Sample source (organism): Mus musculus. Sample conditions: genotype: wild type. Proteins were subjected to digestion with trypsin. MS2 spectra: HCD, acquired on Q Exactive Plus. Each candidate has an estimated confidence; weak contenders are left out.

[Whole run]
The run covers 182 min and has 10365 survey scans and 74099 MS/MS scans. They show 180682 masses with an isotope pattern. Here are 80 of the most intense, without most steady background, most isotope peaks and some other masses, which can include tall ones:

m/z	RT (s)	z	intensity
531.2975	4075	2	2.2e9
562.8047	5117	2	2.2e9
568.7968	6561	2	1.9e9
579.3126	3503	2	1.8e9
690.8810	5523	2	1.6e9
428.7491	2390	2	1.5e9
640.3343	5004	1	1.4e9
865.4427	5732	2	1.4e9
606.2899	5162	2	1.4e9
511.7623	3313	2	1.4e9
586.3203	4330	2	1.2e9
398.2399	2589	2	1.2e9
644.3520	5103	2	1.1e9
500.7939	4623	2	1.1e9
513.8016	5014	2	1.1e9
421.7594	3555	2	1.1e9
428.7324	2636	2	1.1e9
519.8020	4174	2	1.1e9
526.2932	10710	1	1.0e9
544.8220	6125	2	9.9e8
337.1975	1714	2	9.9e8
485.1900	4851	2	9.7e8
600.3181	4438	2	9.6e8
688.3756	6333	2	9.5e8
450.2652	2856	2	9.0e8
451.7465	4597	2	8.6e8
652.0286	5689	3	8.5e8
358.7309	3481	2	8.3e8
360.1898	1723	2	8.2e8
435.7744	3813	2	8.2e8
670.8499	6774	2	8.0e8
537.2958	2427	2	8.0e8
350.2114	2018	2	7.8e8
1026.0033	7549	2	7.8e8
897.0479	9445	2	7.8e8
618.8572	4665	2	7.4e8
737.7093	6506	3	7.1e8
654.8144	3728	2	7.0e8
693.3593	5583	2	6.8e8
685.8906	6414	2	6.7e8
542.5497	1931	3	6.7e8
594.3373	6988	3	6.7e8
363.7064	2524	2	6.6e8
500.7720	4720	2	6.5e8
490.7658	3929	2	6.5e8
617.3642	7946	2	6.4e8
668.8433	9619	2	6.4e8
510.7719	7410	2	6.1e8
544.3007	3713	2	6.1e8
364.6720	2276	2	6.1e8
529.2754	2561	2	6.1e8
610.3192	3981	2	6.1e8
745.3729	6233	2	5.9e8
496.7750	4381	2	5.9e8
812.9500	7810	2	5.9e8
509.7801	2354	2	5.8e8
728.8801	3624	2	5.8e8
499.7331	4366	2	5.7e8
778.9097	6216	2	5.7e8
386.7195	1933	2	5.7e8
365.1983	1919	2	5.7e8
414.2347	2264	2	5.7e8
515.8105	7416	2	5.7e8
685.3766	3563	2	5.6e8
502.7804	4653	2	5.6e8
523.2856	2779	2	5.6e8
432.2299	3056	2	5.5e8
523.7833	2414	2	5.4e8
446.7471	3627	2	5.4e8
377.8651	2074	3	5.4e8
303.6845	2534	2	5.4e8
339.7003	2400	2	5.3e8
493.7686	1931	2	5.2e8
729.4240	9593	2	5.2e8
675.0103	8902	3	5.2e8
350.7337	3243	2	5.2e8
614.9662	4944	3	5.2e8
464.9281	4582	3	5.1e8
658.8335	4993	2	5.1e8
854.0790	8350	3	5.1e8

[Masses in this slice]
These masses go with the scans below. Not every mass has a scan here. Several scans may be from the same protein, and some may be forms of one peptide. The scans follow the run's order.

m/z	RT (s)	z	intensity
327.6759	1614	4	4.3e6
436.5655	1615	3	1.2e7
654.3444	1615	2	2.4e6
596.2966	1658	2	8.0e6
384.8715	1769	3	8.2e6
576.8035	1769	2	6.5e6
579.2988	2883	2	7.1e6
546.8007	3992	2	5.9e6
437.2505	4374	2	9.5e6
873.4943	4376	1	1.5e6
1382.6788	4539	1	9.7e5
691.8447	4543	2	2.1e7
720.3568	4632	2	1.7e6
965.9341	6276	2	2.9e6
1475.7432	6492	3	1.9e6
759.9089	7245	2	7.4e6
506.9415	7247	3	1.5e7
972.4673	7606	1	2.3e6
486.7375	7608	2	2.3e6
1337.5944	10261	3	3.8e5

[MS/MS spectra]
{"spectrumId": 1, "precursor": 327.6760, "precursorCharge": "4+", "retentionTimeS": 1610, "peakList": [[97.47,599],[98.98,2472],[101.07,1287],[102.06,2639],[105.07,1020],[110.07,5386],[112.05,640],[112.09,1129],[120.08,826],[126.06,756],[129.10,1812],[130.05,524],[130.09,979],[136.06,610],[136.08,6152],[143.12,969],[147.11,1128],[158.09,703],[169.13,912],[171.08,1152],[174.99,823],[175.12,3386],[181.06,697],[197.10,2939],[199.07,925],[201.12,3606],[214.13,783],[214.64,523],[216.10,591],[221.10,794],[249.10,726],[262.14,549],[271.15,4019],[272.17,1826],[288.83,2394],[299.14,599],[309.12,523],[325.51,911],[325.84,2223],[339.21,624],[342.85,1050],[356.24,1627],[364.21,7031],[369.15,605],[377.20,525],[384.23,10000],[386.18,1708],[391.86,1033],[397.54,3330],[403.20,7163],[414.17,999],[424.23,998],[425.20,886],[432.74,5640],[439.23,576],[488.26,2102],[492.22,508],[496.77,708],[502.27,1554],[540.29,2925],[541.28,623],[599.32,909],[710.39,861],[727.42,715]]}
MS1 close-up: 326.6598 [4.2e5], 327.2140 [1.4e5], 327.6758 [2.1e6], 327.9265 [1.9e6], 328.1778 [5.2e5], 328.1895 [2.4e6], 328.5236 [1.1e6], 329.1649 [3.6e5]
Peaks accounted for:
Q immonium	101.07
E immonium	102.06
H immonium	110.07
R-NH3 immonium	112.09
y(1)-NH3	158.09
y(1)	175.12
a(2)	201.12
y(3) 2+	214.64
y(2)	272.17
y(7) 3+	288.83
y(6) 2+	364.21
y(7)-NH3 2+	424.23
y(7) 2+	432.74
y(8)-NH3 2+	488.26
y(8) 2+	496.77
y(9) 2+	540.29
y(6)-NH3	710.39
y(6)	727.42
Leading candidate: VESQHGIERPR (very high, 99%)
From: Protein piccolo (Pclo, Q9QYX7)

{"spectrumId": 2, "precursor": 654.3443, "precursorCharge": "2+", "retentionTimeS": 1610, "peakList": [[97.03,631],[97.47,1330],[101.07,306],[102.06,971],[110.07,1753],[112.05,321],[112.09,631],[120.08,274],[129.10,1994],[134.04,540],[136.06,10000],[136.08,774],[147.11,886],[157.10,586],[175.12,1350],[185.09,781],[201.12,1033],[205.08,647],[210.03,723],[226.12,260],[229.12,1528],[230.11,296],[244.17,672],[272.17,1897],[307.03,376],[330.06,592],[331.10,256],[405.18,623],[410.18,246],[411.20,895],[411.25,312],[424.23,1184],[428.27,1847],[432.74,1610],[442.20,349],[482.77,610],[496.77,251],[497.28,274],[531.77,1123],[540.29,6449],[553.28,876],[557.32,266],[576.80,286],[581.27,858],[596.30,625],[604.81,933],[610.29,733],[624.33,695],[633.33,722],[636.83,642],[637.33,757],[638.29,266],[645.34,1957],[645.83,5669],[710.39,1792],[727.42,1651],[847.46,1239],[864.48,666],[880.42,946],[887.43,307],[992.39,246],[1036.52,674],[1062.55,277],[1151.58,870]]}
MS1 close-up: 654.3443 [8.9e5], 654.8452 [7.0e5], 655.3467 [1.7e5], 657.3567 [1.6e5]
Same neutral mass as scan 1, at another charge and at about the same time. The peaks in common include scan 1's y(1), y(2), y(6), y(7) 2+, y(8) 2+ and y(9) 2+.
Peaks accounted for:
Q immonium	101.07
E immonium	102.06
H immonium	110.07
R-NH3 immonium	112.09
y(1)	175.12
a(2)	201.12
b(2)	229.12
y(2)	272.17
y(3)-NH3	411.25
y(7)-NH3 2+	424.23
y(3)	428.27
y(7) 2+	432.74
y(8) 2+	496.77
y(9)-NH3 2+	531.77
y(9) 2+	540.29
y(4)	557.32
b(5)	581.27
y(10)-NH3 2+	596.30
y(10) 2+	604.81
b(6)	638.29
precursor-H2O 2+	645.34
precursor-NH3 2+	645.83
y(6)-NH3	710.39
y(6)	727.42
y(7)-NH3	847.46
y(7)	864.48
b(8)	880.42
b(9)	1036.52
y(9)-NH3	1062.55
Leading candidate: VESQHGIERPR (very high, 99%)
From: Protein piccolo (Pclo, Q9QYX7)

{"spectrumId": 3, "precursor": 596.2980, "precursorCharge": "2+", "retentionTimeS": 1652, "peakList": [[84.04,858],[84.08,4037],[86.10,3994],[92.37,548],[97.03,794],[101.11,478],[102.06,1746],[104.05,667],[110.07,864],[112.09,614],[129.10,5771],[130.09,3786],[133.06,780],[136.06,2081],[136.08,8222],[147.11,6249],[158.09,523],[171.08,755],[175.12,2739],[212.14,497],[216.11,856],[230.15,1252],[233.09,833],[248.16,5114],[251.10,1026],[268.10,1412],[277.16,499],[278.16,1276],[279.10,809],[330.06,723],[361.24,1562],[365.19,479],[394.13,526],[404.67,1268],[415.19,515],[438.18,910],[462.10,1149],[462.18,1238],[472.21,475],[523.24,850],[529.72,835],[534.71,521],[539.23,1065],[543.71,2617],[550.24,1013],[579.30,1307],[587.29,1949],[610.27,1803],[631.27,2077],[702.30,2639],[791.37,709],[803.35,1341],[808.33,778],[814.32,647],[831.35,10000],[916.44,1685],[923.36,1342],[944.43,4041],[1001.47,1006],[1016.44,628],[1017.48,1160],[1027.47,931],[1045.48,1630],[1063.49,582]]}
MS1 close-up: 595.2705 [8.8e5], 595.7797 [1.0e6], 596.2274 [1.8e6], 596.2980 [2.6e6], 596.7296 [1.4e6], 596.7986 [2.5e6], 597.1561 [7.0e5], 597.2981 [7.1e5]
Peaks accounted for:
E-H2O immonium	84.04
K-NH3 immonium	84.08
L/I immonium	86.10
K immonium	101.11
E immonium	102.06
R-NH3 immonium	112.09
y(1)-H2O	129.10
y(1)-NH3	130.09
y(1)	147.11
y(2)-H2O	230.15
y(2)	248.16
y(3)	361.24
b(3)	415.19
b(9) 2+	523.24
precursor-H2O 2+	587.29
b(5)	631.27
b(6)	702.30
a(7)	803.35
b(7)-NH3	814.32
b(7)	831.35
a(8)	916.44
b(8)	944.43
y(9)-H2O	1017.48
b(9)-H2O	1027.47
b(9)	1045.48
Leading candidate: REESEAELTK (very high, 99%)
From: Protein piccolo (Pclo, Q9QYX7)

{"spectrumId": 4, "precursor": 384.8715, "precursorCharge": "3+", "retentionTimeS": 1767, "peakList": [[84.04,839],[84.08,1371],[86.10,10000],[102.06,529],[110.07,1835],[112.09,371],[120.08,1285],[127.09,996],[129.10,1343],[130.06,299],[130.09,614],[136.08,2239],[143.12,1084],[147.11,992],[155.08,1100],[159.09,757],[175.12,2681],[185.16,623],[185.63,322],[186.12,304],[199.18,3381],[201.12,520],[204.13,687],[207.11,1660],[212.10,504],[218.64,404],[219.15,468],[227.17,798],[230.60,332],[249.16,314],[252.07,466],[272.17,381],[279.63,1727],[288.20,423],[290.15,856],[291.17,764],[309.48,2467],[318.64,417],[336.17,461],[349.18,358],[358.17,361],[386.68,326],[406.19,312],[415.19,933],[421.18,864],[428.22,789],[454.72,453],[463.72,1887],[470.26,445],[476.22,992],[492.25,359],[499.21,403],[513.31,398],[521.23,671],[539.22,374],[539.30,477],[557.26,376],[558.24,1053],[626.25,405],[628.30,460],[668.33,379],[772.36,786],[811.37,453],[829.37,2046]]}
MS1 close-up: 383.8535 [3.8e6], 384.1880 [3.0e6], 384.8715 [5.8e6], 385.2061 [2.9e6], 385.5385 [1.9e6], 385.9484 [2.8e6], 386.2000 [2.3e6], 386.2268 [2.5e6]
Peaks accounted for:
E-H2O immonium	84.04
K-NH3 immonium	84.08
L/I immonium	86.10
E immonium	102.06
H immonium	110.07
internal-PG-CO	127.09
y(1)-H2O	129.10
y(1)-NH3	130.09
y(1)	147.11
internal-PG	155.08
y(2)-H2O	186.12
a(2)	199.18
y(2)	204.13
internal-PGG	212.10
b(2)	227.17
y(10) 3+	309.48
y(7) 2+	358.17
y(8) 2+	386.68
y(9)-H2O 2+	406.19
y(9) 2+	415.19
y(4)	428.22
y(10)-H2O 2+	454.72
y(10) 2+	463.72
internal-PGGSAE	499.21
y(5)	557.26
y(6)	628.30
y(8)	772.36
y(9)-H2O	811.37
y(9)	829.37
Leading candidate: ILPGGSAEHSGK (very high, 99%)
From: Protein piccolo (Pclo, Q9QYX7)

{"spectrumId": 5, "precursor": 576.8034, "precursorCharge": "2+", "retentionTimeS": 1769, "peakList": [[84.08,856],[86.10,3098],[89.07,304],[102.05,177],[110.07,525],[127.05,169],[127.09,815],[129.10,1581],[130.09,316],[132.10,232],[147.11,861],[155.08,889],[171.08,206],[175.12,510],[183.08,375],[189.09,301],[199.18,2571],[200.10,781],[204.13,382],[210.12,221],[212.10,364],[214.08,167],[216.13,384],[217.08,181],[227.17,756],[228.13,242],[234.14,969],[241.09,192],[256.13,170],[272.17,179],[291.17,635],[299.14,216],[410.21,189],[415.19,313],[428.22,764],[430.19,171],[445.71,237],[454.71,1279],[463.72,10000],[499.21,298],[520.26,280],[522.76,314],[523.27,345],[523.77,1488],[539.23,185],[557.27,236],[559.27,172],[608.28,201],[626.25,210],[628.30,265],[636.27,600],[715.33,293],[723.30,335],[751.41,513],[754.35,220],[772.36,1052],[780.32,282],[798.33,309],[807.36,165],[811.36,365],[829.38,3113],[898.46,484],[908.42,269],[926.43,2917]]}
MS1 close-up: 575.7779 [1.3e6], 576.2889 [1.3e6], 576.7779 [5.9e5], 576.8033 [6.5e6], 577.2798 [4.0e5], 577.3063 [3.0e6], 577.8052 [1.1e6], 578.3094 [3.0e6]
Same neutral mass as scan 4, in a different charge state and at about the same time. The peaks in common include scan 4's y(2), y(4), y(5), y(6), y(8), y(9), y(9) 2+ and y(10) 2+.
Peaks accounted for:
K-NH3 immonium	84.08
L/I immonium	86.10
E immonium	102.05
H immonium	110.07
internal-PG-CO	127.09
y(1)-H2O	129.10
y(1)-NH3	130.09
y(1)	147.11
internal-PG	155.08
a(2)	199.18
y(2)	204.13
internal-PGG	212.10
b(2)	227.17
y(3)	291.17
internal-PGGS	299.14
y(4)-H2O	410.21
y(9) 2+	415.19
y(4)	428.22
y(10)-H2O 2+	454.71
y(10) 2+	463.72
internal-PGGSAE	499.21
y(11) 2+	520.26
y(5)	557.27
y(6)	628.30
y(7)	715.33
y(8)-H2O	754.35
y(8)	772.36
y(9)-H2O	811.36
y(9)	829.38
y(10)-H2O	908.42
y(10)	926.43
Leading candidate: ILPGGSAEHSGK (very high, 99%)
From: Protein piccolo (Pclo, Q9QYX7)

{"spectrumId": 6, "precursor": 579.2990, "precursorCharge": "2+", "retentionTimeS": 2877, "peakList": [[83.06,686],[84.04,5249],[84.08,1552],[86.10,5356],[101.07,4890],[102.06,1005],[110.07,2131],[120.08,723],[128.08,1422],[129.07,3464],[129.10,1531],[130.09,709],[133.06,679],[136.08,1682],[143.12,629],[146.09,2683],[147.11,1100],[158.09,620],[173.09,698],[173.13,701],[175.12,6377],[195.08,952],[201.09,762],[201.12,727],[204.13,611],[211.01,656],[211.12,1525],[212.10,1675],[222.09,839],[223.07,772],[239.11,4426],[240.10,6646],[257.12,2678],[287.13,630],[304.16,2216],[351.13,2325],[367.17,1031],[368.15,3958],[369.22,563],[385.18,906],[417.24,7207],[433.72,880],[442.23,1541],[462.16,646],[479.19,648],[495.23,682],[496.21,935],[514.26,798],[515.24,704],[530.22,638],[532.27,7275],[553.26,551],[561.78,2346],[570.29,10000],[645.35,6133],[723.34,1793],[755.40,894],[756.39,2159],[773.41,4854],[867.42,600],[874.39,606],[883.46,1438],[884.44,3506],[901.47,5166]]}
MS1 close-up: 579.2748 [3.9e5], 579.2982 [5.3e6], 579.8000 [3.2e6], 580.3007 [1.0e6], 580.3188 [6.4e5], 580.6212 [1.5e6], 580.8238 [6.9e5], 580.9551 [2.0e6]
Peaks accounted for:
E-H2O immonium	84.04
L/I immonium	86.10
a(1)	101.07
E immonium	102.06
y(1)-NH3	158.09
y(1)	175.12
b(2)-H2O	239.11
b(2)-NH3	240.10
b(2)	257.12
y(2)-NH3	287.13
y(2)	304.16
b(3)-H2O	367.17
b(3)-NH3	368.15
b(3)	385.18
y(3)	417.24
y(7)-H2O 2+	442.23
b(4)-H2O	495.23
b(4)-NH3	496.21
y(4)-H2O	514.26
y(4)-NH3	515.24
y(4)	532.27
precursor-H2O 2+	570.29
y(5)	645.35
b(6)-H2O	723.34
y(6)-H2O	755.40
y(6)-NH3	756.39
y(6)	773.41
y(7)-H2O	883.46
y(7)-NH3	884.44
y(7)	901.47
Leading candidate: QQQQLDLER (very high, 99%)
From: Protein piccolo (Pclo, Q9QYX7)

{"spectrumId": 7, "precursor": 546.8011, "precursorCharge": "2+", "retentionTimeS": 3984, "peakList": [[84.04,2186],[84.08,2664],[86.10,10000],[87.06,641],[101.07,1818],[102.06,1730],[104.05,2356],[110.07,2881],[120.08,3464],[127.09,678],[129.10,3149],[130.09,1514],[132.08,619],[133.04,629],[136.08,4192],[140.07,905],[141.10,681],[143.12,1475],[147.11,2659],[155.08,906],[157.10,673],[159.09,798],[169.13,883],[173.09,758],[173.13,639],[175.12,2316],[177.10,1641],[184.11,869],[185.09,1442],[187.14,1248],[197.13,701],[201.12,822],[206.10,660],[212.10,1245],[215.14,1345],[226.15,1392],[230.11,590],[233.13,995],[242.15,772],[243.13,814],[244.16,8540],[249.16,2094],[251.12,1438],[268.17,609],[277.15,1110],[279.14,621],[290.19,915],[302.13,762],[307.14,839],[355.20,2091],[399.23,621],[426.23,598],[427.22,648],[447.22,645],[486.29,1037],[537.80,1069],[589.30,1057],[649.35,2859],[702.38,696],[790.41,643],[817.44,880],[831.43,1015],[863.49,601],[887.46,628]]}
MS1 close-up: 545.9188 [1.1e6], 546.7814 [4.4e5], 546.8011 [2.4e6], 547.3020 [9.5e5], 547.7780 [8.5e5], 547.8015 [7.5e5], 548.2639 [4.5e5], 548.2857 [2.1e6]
Peaks accounted for:
E-H2O immonium	84.04
K-NH3 immonium	84.08
L/I immonium	86.10
a(1)	101.07
E immonium	102.06
y(1)-H2O	129.10
y(1)-NH3	130.09
Y immonium	136.08
y(1)	147.11
internal-TL-CO	187.14
internal-TL-H2O	197.13
b(2)-H2O	212.10
internal-TL	215.14
y(2)-H2O	226.15
b(2)	230.11
internal-LE	243.13
y(2)	244.16
internal-LY-CO	249.16
internal-LY	277.15
y(3)-H2O	355.20
b(4)-H2O	426.23
b(4)-NH3	427.22
y(4)	486.29
precursor-H2O 2+	537.80
b(5)-H2O	589.30
y(5)	649.35
b(6)-H2O	702.38
b(7)-H2O	831.43
y(7)	863.49
Leading candidate: QTTLYLEPK (very high, 99%)
From: Protein piccolo (Pclo, Q9QYX7)

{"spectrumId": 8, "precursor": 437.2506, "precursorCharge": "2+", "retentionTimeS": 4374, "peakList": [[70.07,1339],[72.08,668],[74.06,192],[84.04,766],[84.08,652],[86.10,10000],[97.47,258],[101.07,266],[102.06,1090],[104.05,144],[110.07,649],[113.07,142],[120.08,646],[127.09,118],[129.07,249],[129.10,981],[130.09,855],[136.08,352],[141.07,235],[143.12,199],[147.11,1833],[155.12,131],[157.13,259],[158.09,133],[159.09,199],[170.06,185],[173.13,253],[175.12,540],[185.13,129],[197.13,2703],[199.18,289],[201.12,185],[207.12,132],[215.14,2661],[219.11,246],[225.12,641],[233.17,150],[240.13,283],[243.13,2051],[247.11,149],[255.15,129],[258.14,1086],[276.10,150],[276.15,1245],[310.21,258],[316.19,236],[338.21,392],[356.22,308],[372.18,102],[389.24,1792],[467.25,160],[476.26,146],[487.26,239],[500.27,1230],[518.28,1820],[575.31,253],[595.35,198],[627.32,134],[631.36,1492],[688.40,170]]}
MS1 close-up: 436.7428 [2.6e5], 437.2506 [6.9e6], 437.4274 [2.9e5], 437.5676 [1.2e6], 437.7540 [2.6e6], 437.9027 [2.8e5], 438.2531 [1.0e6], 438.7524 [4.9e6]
Peaks accounted for:
E-H2O immonium	84.04
K-NH3 immonium	84.08
L/I immonium	86.10
a(1)	102.06
y(1)-H2O	129.10
y(1)-NH3	130.09
y(1)	147.11
a(2)	215.14
b(2)-H2O	225.12
b(2)	243.13
y(2)-H2O	258.14
y(2)	276.15
y(5) 2+	316.19
b(3)-H2O	338.21
b(3)	356.22
internal-ELE	372.18
y(3)	389.24
b(4)-H2O	467.25
y(4)-H2O	500.27
y(4)	518.28
y(5)	631.36
Leading candidate: ELLELEK (very high, 98%)
From: Protein piccolo (Pclo, Q9QYX7)

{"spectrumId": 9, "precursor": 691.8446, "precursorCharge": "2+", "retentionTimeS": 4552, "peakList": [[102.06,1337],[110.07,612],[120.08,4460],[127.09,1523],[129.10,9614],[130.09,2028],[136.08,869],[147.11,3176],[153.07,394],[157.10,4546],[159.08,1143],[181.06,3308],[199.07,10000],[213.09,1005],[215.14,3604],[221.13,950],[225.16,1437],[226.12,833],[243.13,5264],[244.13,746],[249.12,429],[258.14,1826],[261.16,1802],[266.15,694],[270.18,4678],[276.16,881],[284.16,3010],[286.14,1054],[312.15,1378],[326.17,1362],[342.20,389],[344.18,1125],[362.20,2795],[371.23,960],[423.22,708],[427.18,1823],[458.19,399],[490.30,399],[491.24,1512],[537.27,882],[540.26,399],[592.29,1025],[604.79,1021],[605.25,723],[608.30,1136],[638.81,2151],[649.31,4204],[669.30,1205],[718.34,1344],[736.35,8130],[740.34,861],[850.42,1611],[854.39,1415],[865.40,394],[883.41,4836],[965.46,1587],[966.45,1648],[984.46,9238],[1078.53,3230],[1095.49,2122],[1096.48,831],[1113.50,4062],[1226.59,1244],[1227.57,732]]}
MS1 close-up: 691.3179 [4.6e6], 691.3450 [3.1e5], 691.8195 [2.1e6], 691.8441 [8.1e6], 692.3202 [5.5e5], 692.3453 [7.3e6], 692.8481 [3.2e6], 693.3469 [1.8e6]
Peaks accounted for:
E immonium	102.06
F immonium	120.08
a(2)	129.10
y(1)-NH3	130.09
y(1)	147.11
b(2)	157.10
internal-GT	159.08
internal-LE-CO	215.14
internal-TF-CO	221.13
internal-LE	243.13
y(2)-NH3	244.13
internal-TF	249.12
y(2)	261.16
b(3)	270.18
internal-LET-H2O	326.17
internal-VLE	342.20
internal-LET	344.18
y(3)	362.20
y(4)	491.24
y(5)	592.29
y(11)-H2O 2+	604.79
y(6)	649.31
y(7)-H2O	718.34
y(7)	736.35
y(8)-H2O	865.40
y(8)	883.41
y(9)-H2O	966.45
y(9)	984.46
y(10)-H2O	1095.49
y(10)-NH3	1096.48
y(10)	1113.50
y(11)	1226.59
Leading candidate: GVLETFSGTETNK (very high, 99%)
From: GTP:AMP phosphotransferase AK3, mitochondrial (Ak3, Q9WTP7)

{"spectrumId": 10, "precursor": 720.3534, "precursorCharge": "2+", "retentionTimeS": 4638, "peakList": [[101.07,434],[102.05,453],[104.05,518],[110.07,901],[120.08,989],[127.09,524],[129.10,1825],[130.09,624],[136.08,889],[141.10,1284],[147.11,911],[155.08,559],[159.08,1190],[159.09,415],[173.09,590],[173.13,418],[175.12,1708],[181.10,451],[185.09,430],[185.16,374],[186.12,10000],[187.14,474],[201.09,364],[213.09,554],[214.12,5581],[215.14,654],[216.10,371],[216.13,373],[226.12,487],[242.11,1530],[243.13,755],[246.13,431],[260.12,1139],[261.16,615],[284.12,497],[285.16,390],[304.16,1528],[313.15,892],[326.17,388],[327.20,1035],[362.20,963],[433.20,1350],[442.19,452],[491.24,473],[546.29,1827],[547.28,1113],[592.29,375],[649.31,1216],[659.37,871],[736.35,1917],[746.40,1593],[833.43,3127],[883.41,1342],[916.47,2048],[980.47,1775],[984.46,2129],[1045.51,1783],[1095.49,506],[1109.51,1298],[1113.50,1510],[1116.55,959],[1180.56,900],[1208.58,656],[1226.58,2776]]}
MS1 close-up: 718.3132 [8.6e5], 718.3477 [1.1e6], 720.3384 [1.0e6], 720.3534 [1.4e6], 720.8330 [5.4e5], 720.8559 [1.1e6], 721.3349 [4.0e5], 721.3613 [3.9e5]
Compared with scan 9, the neutral mass is about 57.02 Da heavier. Shared peaks include scan 9's y(4), y(5), y(6), y(7), y(8), y(9), y(10) and y(11). Moved by the same mass: scan 9's b(2) to 214.12, b(3) to 327.20.
Peaks accounted for:
E immonium	102.05
F immonium	120.08
y(1)-H2O	129.10
y(1)-NH3	130.09
y(1)	147.11
internal-GT	159.08
a(2)	186.12
b(2)	214.12
internal-LE-CO	215.14
internal-TN	216.10
internal-LE	243.13
y(2)	261.16
b(3)	327.20
y(3)	362.20
y(8)-H2O 2+	433.20
y(4)	491.24
y(5)	592.29
y(6)	649.31
y(7)	736.35
y(8)	883.41
y(9)	984.46
y(10)-H2O	1095.49
y(10)	1113.50
y(11)-H2O	1208.58
y(11)	1226.58
Leading candidate: (+57.02)-GVLETFSGTETNK (moderate, 65%) or none of these (very low, 35%)
From: GTP:AMP phosphotransferase AK3, mitochondrial (Ak3, Q9WTP7), if the peptide is right

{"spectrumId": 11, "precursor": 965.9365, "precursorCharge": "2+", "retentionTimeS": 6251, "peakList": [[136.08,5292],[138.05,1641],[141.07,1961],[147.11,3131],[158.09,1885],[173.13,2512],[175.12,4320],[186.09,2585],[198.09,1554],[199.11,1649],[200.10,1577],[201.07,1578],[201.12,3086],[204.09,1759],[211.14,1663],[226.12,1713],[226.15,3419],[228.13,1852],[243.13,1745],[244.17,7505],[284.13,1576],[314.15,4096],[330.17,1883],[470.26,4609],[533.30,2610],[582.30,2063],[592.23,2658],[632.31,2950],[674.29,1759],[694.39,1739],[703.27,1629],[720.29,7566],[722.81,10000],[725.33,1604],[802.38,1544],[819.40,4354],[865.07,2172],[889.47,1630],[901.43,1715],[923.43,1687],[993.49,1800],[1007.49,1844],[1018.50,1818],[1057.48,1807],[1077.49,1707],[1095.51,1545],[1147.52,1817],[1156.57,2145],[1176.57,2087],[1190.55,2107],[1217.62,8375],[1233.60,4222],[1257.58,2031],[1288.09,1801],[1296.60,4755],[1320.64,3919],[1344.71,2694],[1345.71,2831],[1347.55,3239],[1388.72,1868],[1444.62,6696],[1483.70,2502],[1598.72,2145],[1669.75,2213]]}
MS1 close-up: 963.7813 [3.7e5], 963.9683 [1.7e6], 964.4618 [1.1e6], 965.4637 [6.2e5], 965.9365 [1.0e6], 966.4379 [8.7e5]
Peaks accounted for:
Y immonium	136.08
a(2)	158.09
y(1)	175.12
b(2)	186.09
y(5)	533.30
y(9)	889.47
y(10)	1018.50
y(12)	1176.57
y(13)	1233.60
y(14)	1320.64
y(15)	1483.70
y(16)	1598.72
Leading candidate: NAFDYSGGTEAAVDLTSGR (high, 90%)
From: Protein piccolo (Pclo, Q9QYX7)

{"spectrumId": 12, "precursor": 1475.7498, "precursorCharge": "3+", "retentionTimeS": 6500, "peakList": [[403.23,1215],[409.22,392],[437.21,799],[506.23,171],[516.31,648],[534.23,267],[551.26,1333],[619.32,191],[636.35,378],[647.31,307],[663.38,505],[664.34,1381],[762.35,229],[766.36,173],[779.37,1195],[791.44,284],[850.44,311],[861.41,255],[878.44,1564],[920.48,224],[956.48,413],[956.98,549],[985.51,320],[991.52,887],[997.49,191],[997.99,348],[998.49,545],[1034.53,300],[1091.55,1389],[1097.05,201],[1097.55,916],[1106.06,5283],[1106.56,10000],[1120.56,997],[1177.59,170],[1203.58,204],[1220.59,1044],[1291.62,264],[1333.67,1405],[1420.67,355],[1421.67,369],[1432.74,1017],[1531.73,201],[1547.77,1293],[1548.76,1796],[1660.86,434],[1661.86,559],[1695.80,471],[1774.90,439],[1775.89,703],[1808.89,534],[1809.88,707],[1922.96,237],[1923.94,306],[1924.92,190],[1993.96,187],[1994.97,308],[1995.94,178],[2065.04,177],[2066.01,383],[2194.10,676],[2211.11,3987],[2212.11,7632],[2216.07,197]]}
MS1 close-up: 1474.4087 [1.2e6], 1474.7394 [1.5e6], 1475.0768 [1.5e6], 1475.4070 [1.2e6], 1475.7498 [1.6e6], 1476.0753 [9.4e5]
Peaks accounted for: -
Leading candidate: unassigned

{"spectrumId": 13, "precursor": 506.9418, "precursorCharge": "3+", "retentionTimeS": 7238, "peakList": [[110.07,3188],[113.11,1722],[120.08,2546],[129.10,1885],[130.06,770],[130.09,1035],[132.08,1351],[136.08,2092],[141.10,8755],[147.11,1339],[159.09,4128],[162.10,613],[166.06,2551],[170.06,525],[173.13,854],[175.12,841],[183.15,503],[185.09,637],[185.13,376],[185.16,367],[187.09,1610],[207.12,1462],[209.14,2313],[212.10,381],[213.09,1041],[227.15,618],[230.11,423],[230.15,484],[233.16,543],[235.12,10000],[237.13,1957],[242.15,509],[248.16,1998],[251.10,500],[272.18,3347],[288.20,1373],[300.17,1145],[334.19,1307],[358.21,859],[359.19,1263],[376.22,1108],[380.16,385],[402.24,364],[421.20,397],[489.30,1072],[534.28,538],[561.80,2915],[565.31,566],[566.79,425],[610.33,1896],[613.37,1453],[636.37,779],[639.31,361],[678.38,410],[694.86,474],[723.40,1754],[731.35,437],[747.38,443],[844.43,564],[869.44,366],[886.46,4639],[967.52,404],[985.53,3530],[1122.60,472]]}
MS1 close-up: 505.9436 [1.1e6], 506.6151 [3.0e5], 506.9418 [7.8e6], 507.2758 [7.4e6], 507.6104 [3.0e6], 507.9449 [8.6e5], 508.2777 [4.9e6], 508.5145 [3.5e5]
Peaks accounted for:
H immonium	110.07
F immonium	120.08
y(1)-H2O	129.10
y(1)-NH3	130.09
Y immonium	136.08
y(1)	147.11
W immonium	159.09
internal-PH-CO	207.12
internal-HV-CO	209.14
internal-QT-H2O	212.10
internal-QT	230.11
y(2)-H2O	230.15
internal-PH	235.12
internal-HV	237.13
internal-LQ	242.15
y(2)	248.16
internal-YS	251.10
a(2)	272.18
b(2)	300.17
internal-PHV	334.19
y(3)-H2O	358.21
y(3)-NH3	359.19
y(3)	376.22
internal-WPH	421.20
y(4)	489.30
b(4)	534.28
y(9) 2+	561.80
y(10) 2+	610.33
y(5)	636.37
y(11)-NH3 2+	694.86
y(6)	723.40
internal-PHVYSF	731.35
y(7)-NH3	869.44
y(7)	886.46
y(8)-H2O	967.52
y(8)	985.53
y(9)	1122.60
Leading candidate: IWPHVYSFLQTK (very high, 99%)
From: GTP:AMP phosphotransferase AK3, mitochondrial (Ak3, Q9WTP7)

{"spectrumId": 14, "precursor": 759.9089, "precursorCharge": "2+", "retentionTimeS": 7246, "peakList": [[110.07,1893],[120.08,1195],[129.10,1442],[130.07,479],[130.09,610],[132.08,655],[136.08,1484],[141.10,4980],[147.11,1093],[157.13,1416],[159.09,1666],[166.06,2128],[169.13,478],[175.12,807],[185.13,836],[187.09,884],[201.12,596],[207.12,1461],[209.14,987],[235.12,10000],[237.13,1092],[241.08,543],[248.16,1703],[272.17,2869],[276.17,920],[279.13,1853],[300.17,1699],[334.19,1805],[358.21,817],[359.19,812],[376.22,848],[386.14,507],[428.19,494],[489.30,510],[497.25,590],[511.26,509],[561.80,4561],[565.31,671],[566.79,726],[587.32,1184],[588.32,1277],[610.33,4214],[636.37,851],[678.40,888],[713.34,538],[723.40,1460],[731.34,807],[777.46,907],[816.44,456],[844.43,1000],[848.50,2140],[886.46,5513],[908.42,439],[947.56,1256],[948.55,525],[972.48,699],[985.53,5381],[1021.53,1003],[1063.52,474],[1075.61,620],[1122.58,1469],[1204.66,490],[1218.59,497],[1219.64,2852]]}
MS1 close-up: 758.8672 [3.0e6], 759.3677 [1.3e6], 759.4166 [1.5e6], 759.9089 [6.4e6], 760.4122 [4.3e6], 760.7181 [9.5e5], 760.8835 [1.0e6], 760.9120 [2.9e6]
Same neutral mass as scan 13, in a different charge state and at about the same time. Shared peaks include that scan's y(4), y(5), y(6), y(7), y(8), y(9), y(9) 2+ and y(10) 2+.
Peaks accounted for:
H immonium	110.07
F immonium	120.08
y(1)-H2O	129.10
y(1)-NH3	130.09
Y immonium	136.08
y(1)	147.11
W immonium	159.09
internal-PH-CO	207.12
internal-HV-CO	209.14
internal-PH	235.12
internal-HV	237.13
y(2)	248.16
a(2)	272.17
b(2)	300.17
internal-PHV	334.19
y(3)-H2O	358.21
y(3)-NH3	359.19
y(3)	376.22
y(4)	489.30
internal-PHVY	497.25
y(9) 2+	561.80
y(10) 2+	610.33
y(5)	636.37
y(6)	723.40
y(7)	886.46
y(8)	985.53
y(9)	1122.58
y(10)	1219.64
Leading candidate: IWPHVYSFLQTK (very high, 99%)
From: GTP:AMP phosphotransferase AK3, mitochondrial (Ak3, Q9WTP7)

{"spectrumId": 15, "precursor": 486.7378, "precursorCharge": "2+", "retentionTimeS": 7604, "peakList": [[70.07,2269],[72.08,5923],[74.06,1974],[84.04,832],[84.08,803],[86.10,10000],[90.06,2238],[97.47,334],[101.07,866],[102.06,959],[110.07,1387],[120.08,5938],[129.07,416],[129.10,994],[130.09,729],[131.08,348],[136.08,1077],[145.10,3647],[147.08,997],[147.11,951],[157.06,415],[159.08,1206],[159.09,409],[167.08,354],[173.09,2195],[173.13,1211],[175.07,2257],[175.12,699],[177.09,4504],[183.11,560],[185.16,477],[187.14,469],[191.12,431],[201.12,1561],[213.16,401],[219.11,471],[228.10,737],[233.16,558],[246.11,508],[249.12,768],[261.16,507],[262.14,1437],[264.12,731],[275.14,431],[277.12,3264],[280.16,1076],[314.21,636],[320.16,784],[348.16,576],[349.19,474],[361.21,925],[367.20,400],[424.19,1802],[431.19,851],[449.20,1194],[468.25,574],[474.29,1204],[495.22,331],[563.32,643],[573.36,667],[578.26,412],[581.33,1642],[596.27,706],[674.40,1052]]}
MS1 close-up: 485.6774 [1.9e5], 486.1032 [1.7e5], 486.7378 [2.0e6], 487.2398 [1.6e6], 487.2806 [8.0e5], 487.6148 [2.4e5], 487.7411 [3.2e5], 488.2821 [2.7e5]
Peaks accounted for:
a(1)	74.06
E-H2O immonium	84.04
L/I immonium	86.10
y(1)	90.06
E immonium	102.06
F immonium	120.08
a(2)	145.10
internal-SS-CO	147.08
internal-SS-H2O	157.06
y(2)-H2O	159.08
b(2)	173.09
internal-LS-CO	173.13
internal-SS	175.07
y(2)	177.09
internal-LS-H2O	183.11
internal-AF-CO	191.12
internal-LS	201.12
internal-AF	219.11
internal-FL-CO	233.16
y(3)-H2O	246.11
internal-FE-CO	249.12
internal-FL	261.16
y(3)	264.12
internal-FE	277.12
b(3)	320.16
internal-AFE	348.16
internal-FEF	424.19
b(4)-H2O	431.19
b(4)	449.20
internal-AFEF	495.22
b(5)-H2O	578.26
b(5)	596.27
Leading candidate: TAFEFLSSA (very high, 99%)
From: Malate dehydrogenase, cytoplasmic (Mdh1, P14152)

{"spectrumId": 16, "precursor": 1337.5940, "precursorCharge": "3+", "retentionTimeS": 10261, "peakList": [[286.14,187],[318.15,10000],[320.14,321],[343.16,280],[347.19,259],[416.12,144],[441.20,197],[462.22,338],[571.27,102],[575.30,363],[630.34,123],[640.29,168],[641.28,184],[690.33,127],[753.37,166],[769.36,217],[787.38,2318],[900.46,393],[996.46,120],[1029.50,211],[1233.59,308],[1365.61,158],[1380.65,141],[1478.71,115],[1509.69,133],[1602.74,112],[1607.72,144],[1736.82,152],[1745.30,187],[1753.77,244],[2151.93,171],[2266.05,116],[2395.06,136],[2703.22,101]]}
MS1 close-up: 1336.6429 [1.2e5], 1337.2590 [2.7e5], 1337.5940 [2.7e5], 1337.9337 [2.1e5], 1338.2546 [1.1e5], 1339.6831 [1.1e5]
Peaks accounted for: -
Leading candidate: none found

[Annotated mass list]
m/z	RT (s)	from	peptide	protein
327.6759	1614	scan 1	VESQHGIERPR	Pclo
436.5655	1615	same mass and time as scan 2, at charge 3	VESQHGIERPR	Pclo
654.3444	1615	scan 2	VESQHGIERPR	Pclo
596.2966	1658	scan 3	REESEAELTK	Pclo
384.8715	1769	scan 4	ILPGGSAEHSGK	Pclo
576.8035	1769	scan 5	ILPGGSAEHSGK	Pclo
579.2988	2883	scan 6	QQQQLDLER	Pclo
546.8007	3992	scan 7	QTTLYLEPK	Pclo
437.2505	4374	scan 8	ELLELEK	Pclo
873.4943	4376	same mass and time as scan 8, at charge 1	ELLELEK	Pclo
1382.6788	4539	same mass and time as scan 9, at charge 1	GVLETFSGTETNK	Ak3
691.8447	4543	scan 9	GVLETFSGTETNK	Ak3
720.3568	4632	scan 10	(+57.02)-GVLETFSGTETNK (uncertain)	Ak3, if the peptide is right
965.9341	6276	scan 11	NAFDYSGGTEAAVDLTSGR	Pclo
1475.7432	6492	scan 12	unassigned	-
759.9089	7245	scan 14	IWPHVYSFLQTK	Ak3
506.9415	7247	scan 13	IWPHVYSFLQTK	Ak3
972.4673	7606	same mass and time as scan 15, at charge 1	TAFEFLSSA	Mdh1
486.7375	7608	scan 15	TAFEFLSSA	Mdh1
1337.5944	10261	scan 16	unassigned	-

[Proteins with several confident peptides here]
- Scans 1, 2, 3, 4, 5, 6, 7, 8 and 11: 7 peptides of Protein piccolo (Pclo, Q9QYX7). These scans cover residues 2257-2266, 2940-2958, 3139-3154, 3775-3785, 3893-3901 and 4465-4476 of its 5068 residues.
- Scans 9, 13 and 14: 2 peptides of GTP:AMP phosphotransferase AK3, mitochondrial (Ak3, Q9WTP7). These scans cover residues 191-215 of its 227 residues. Scan 10 may belong here too.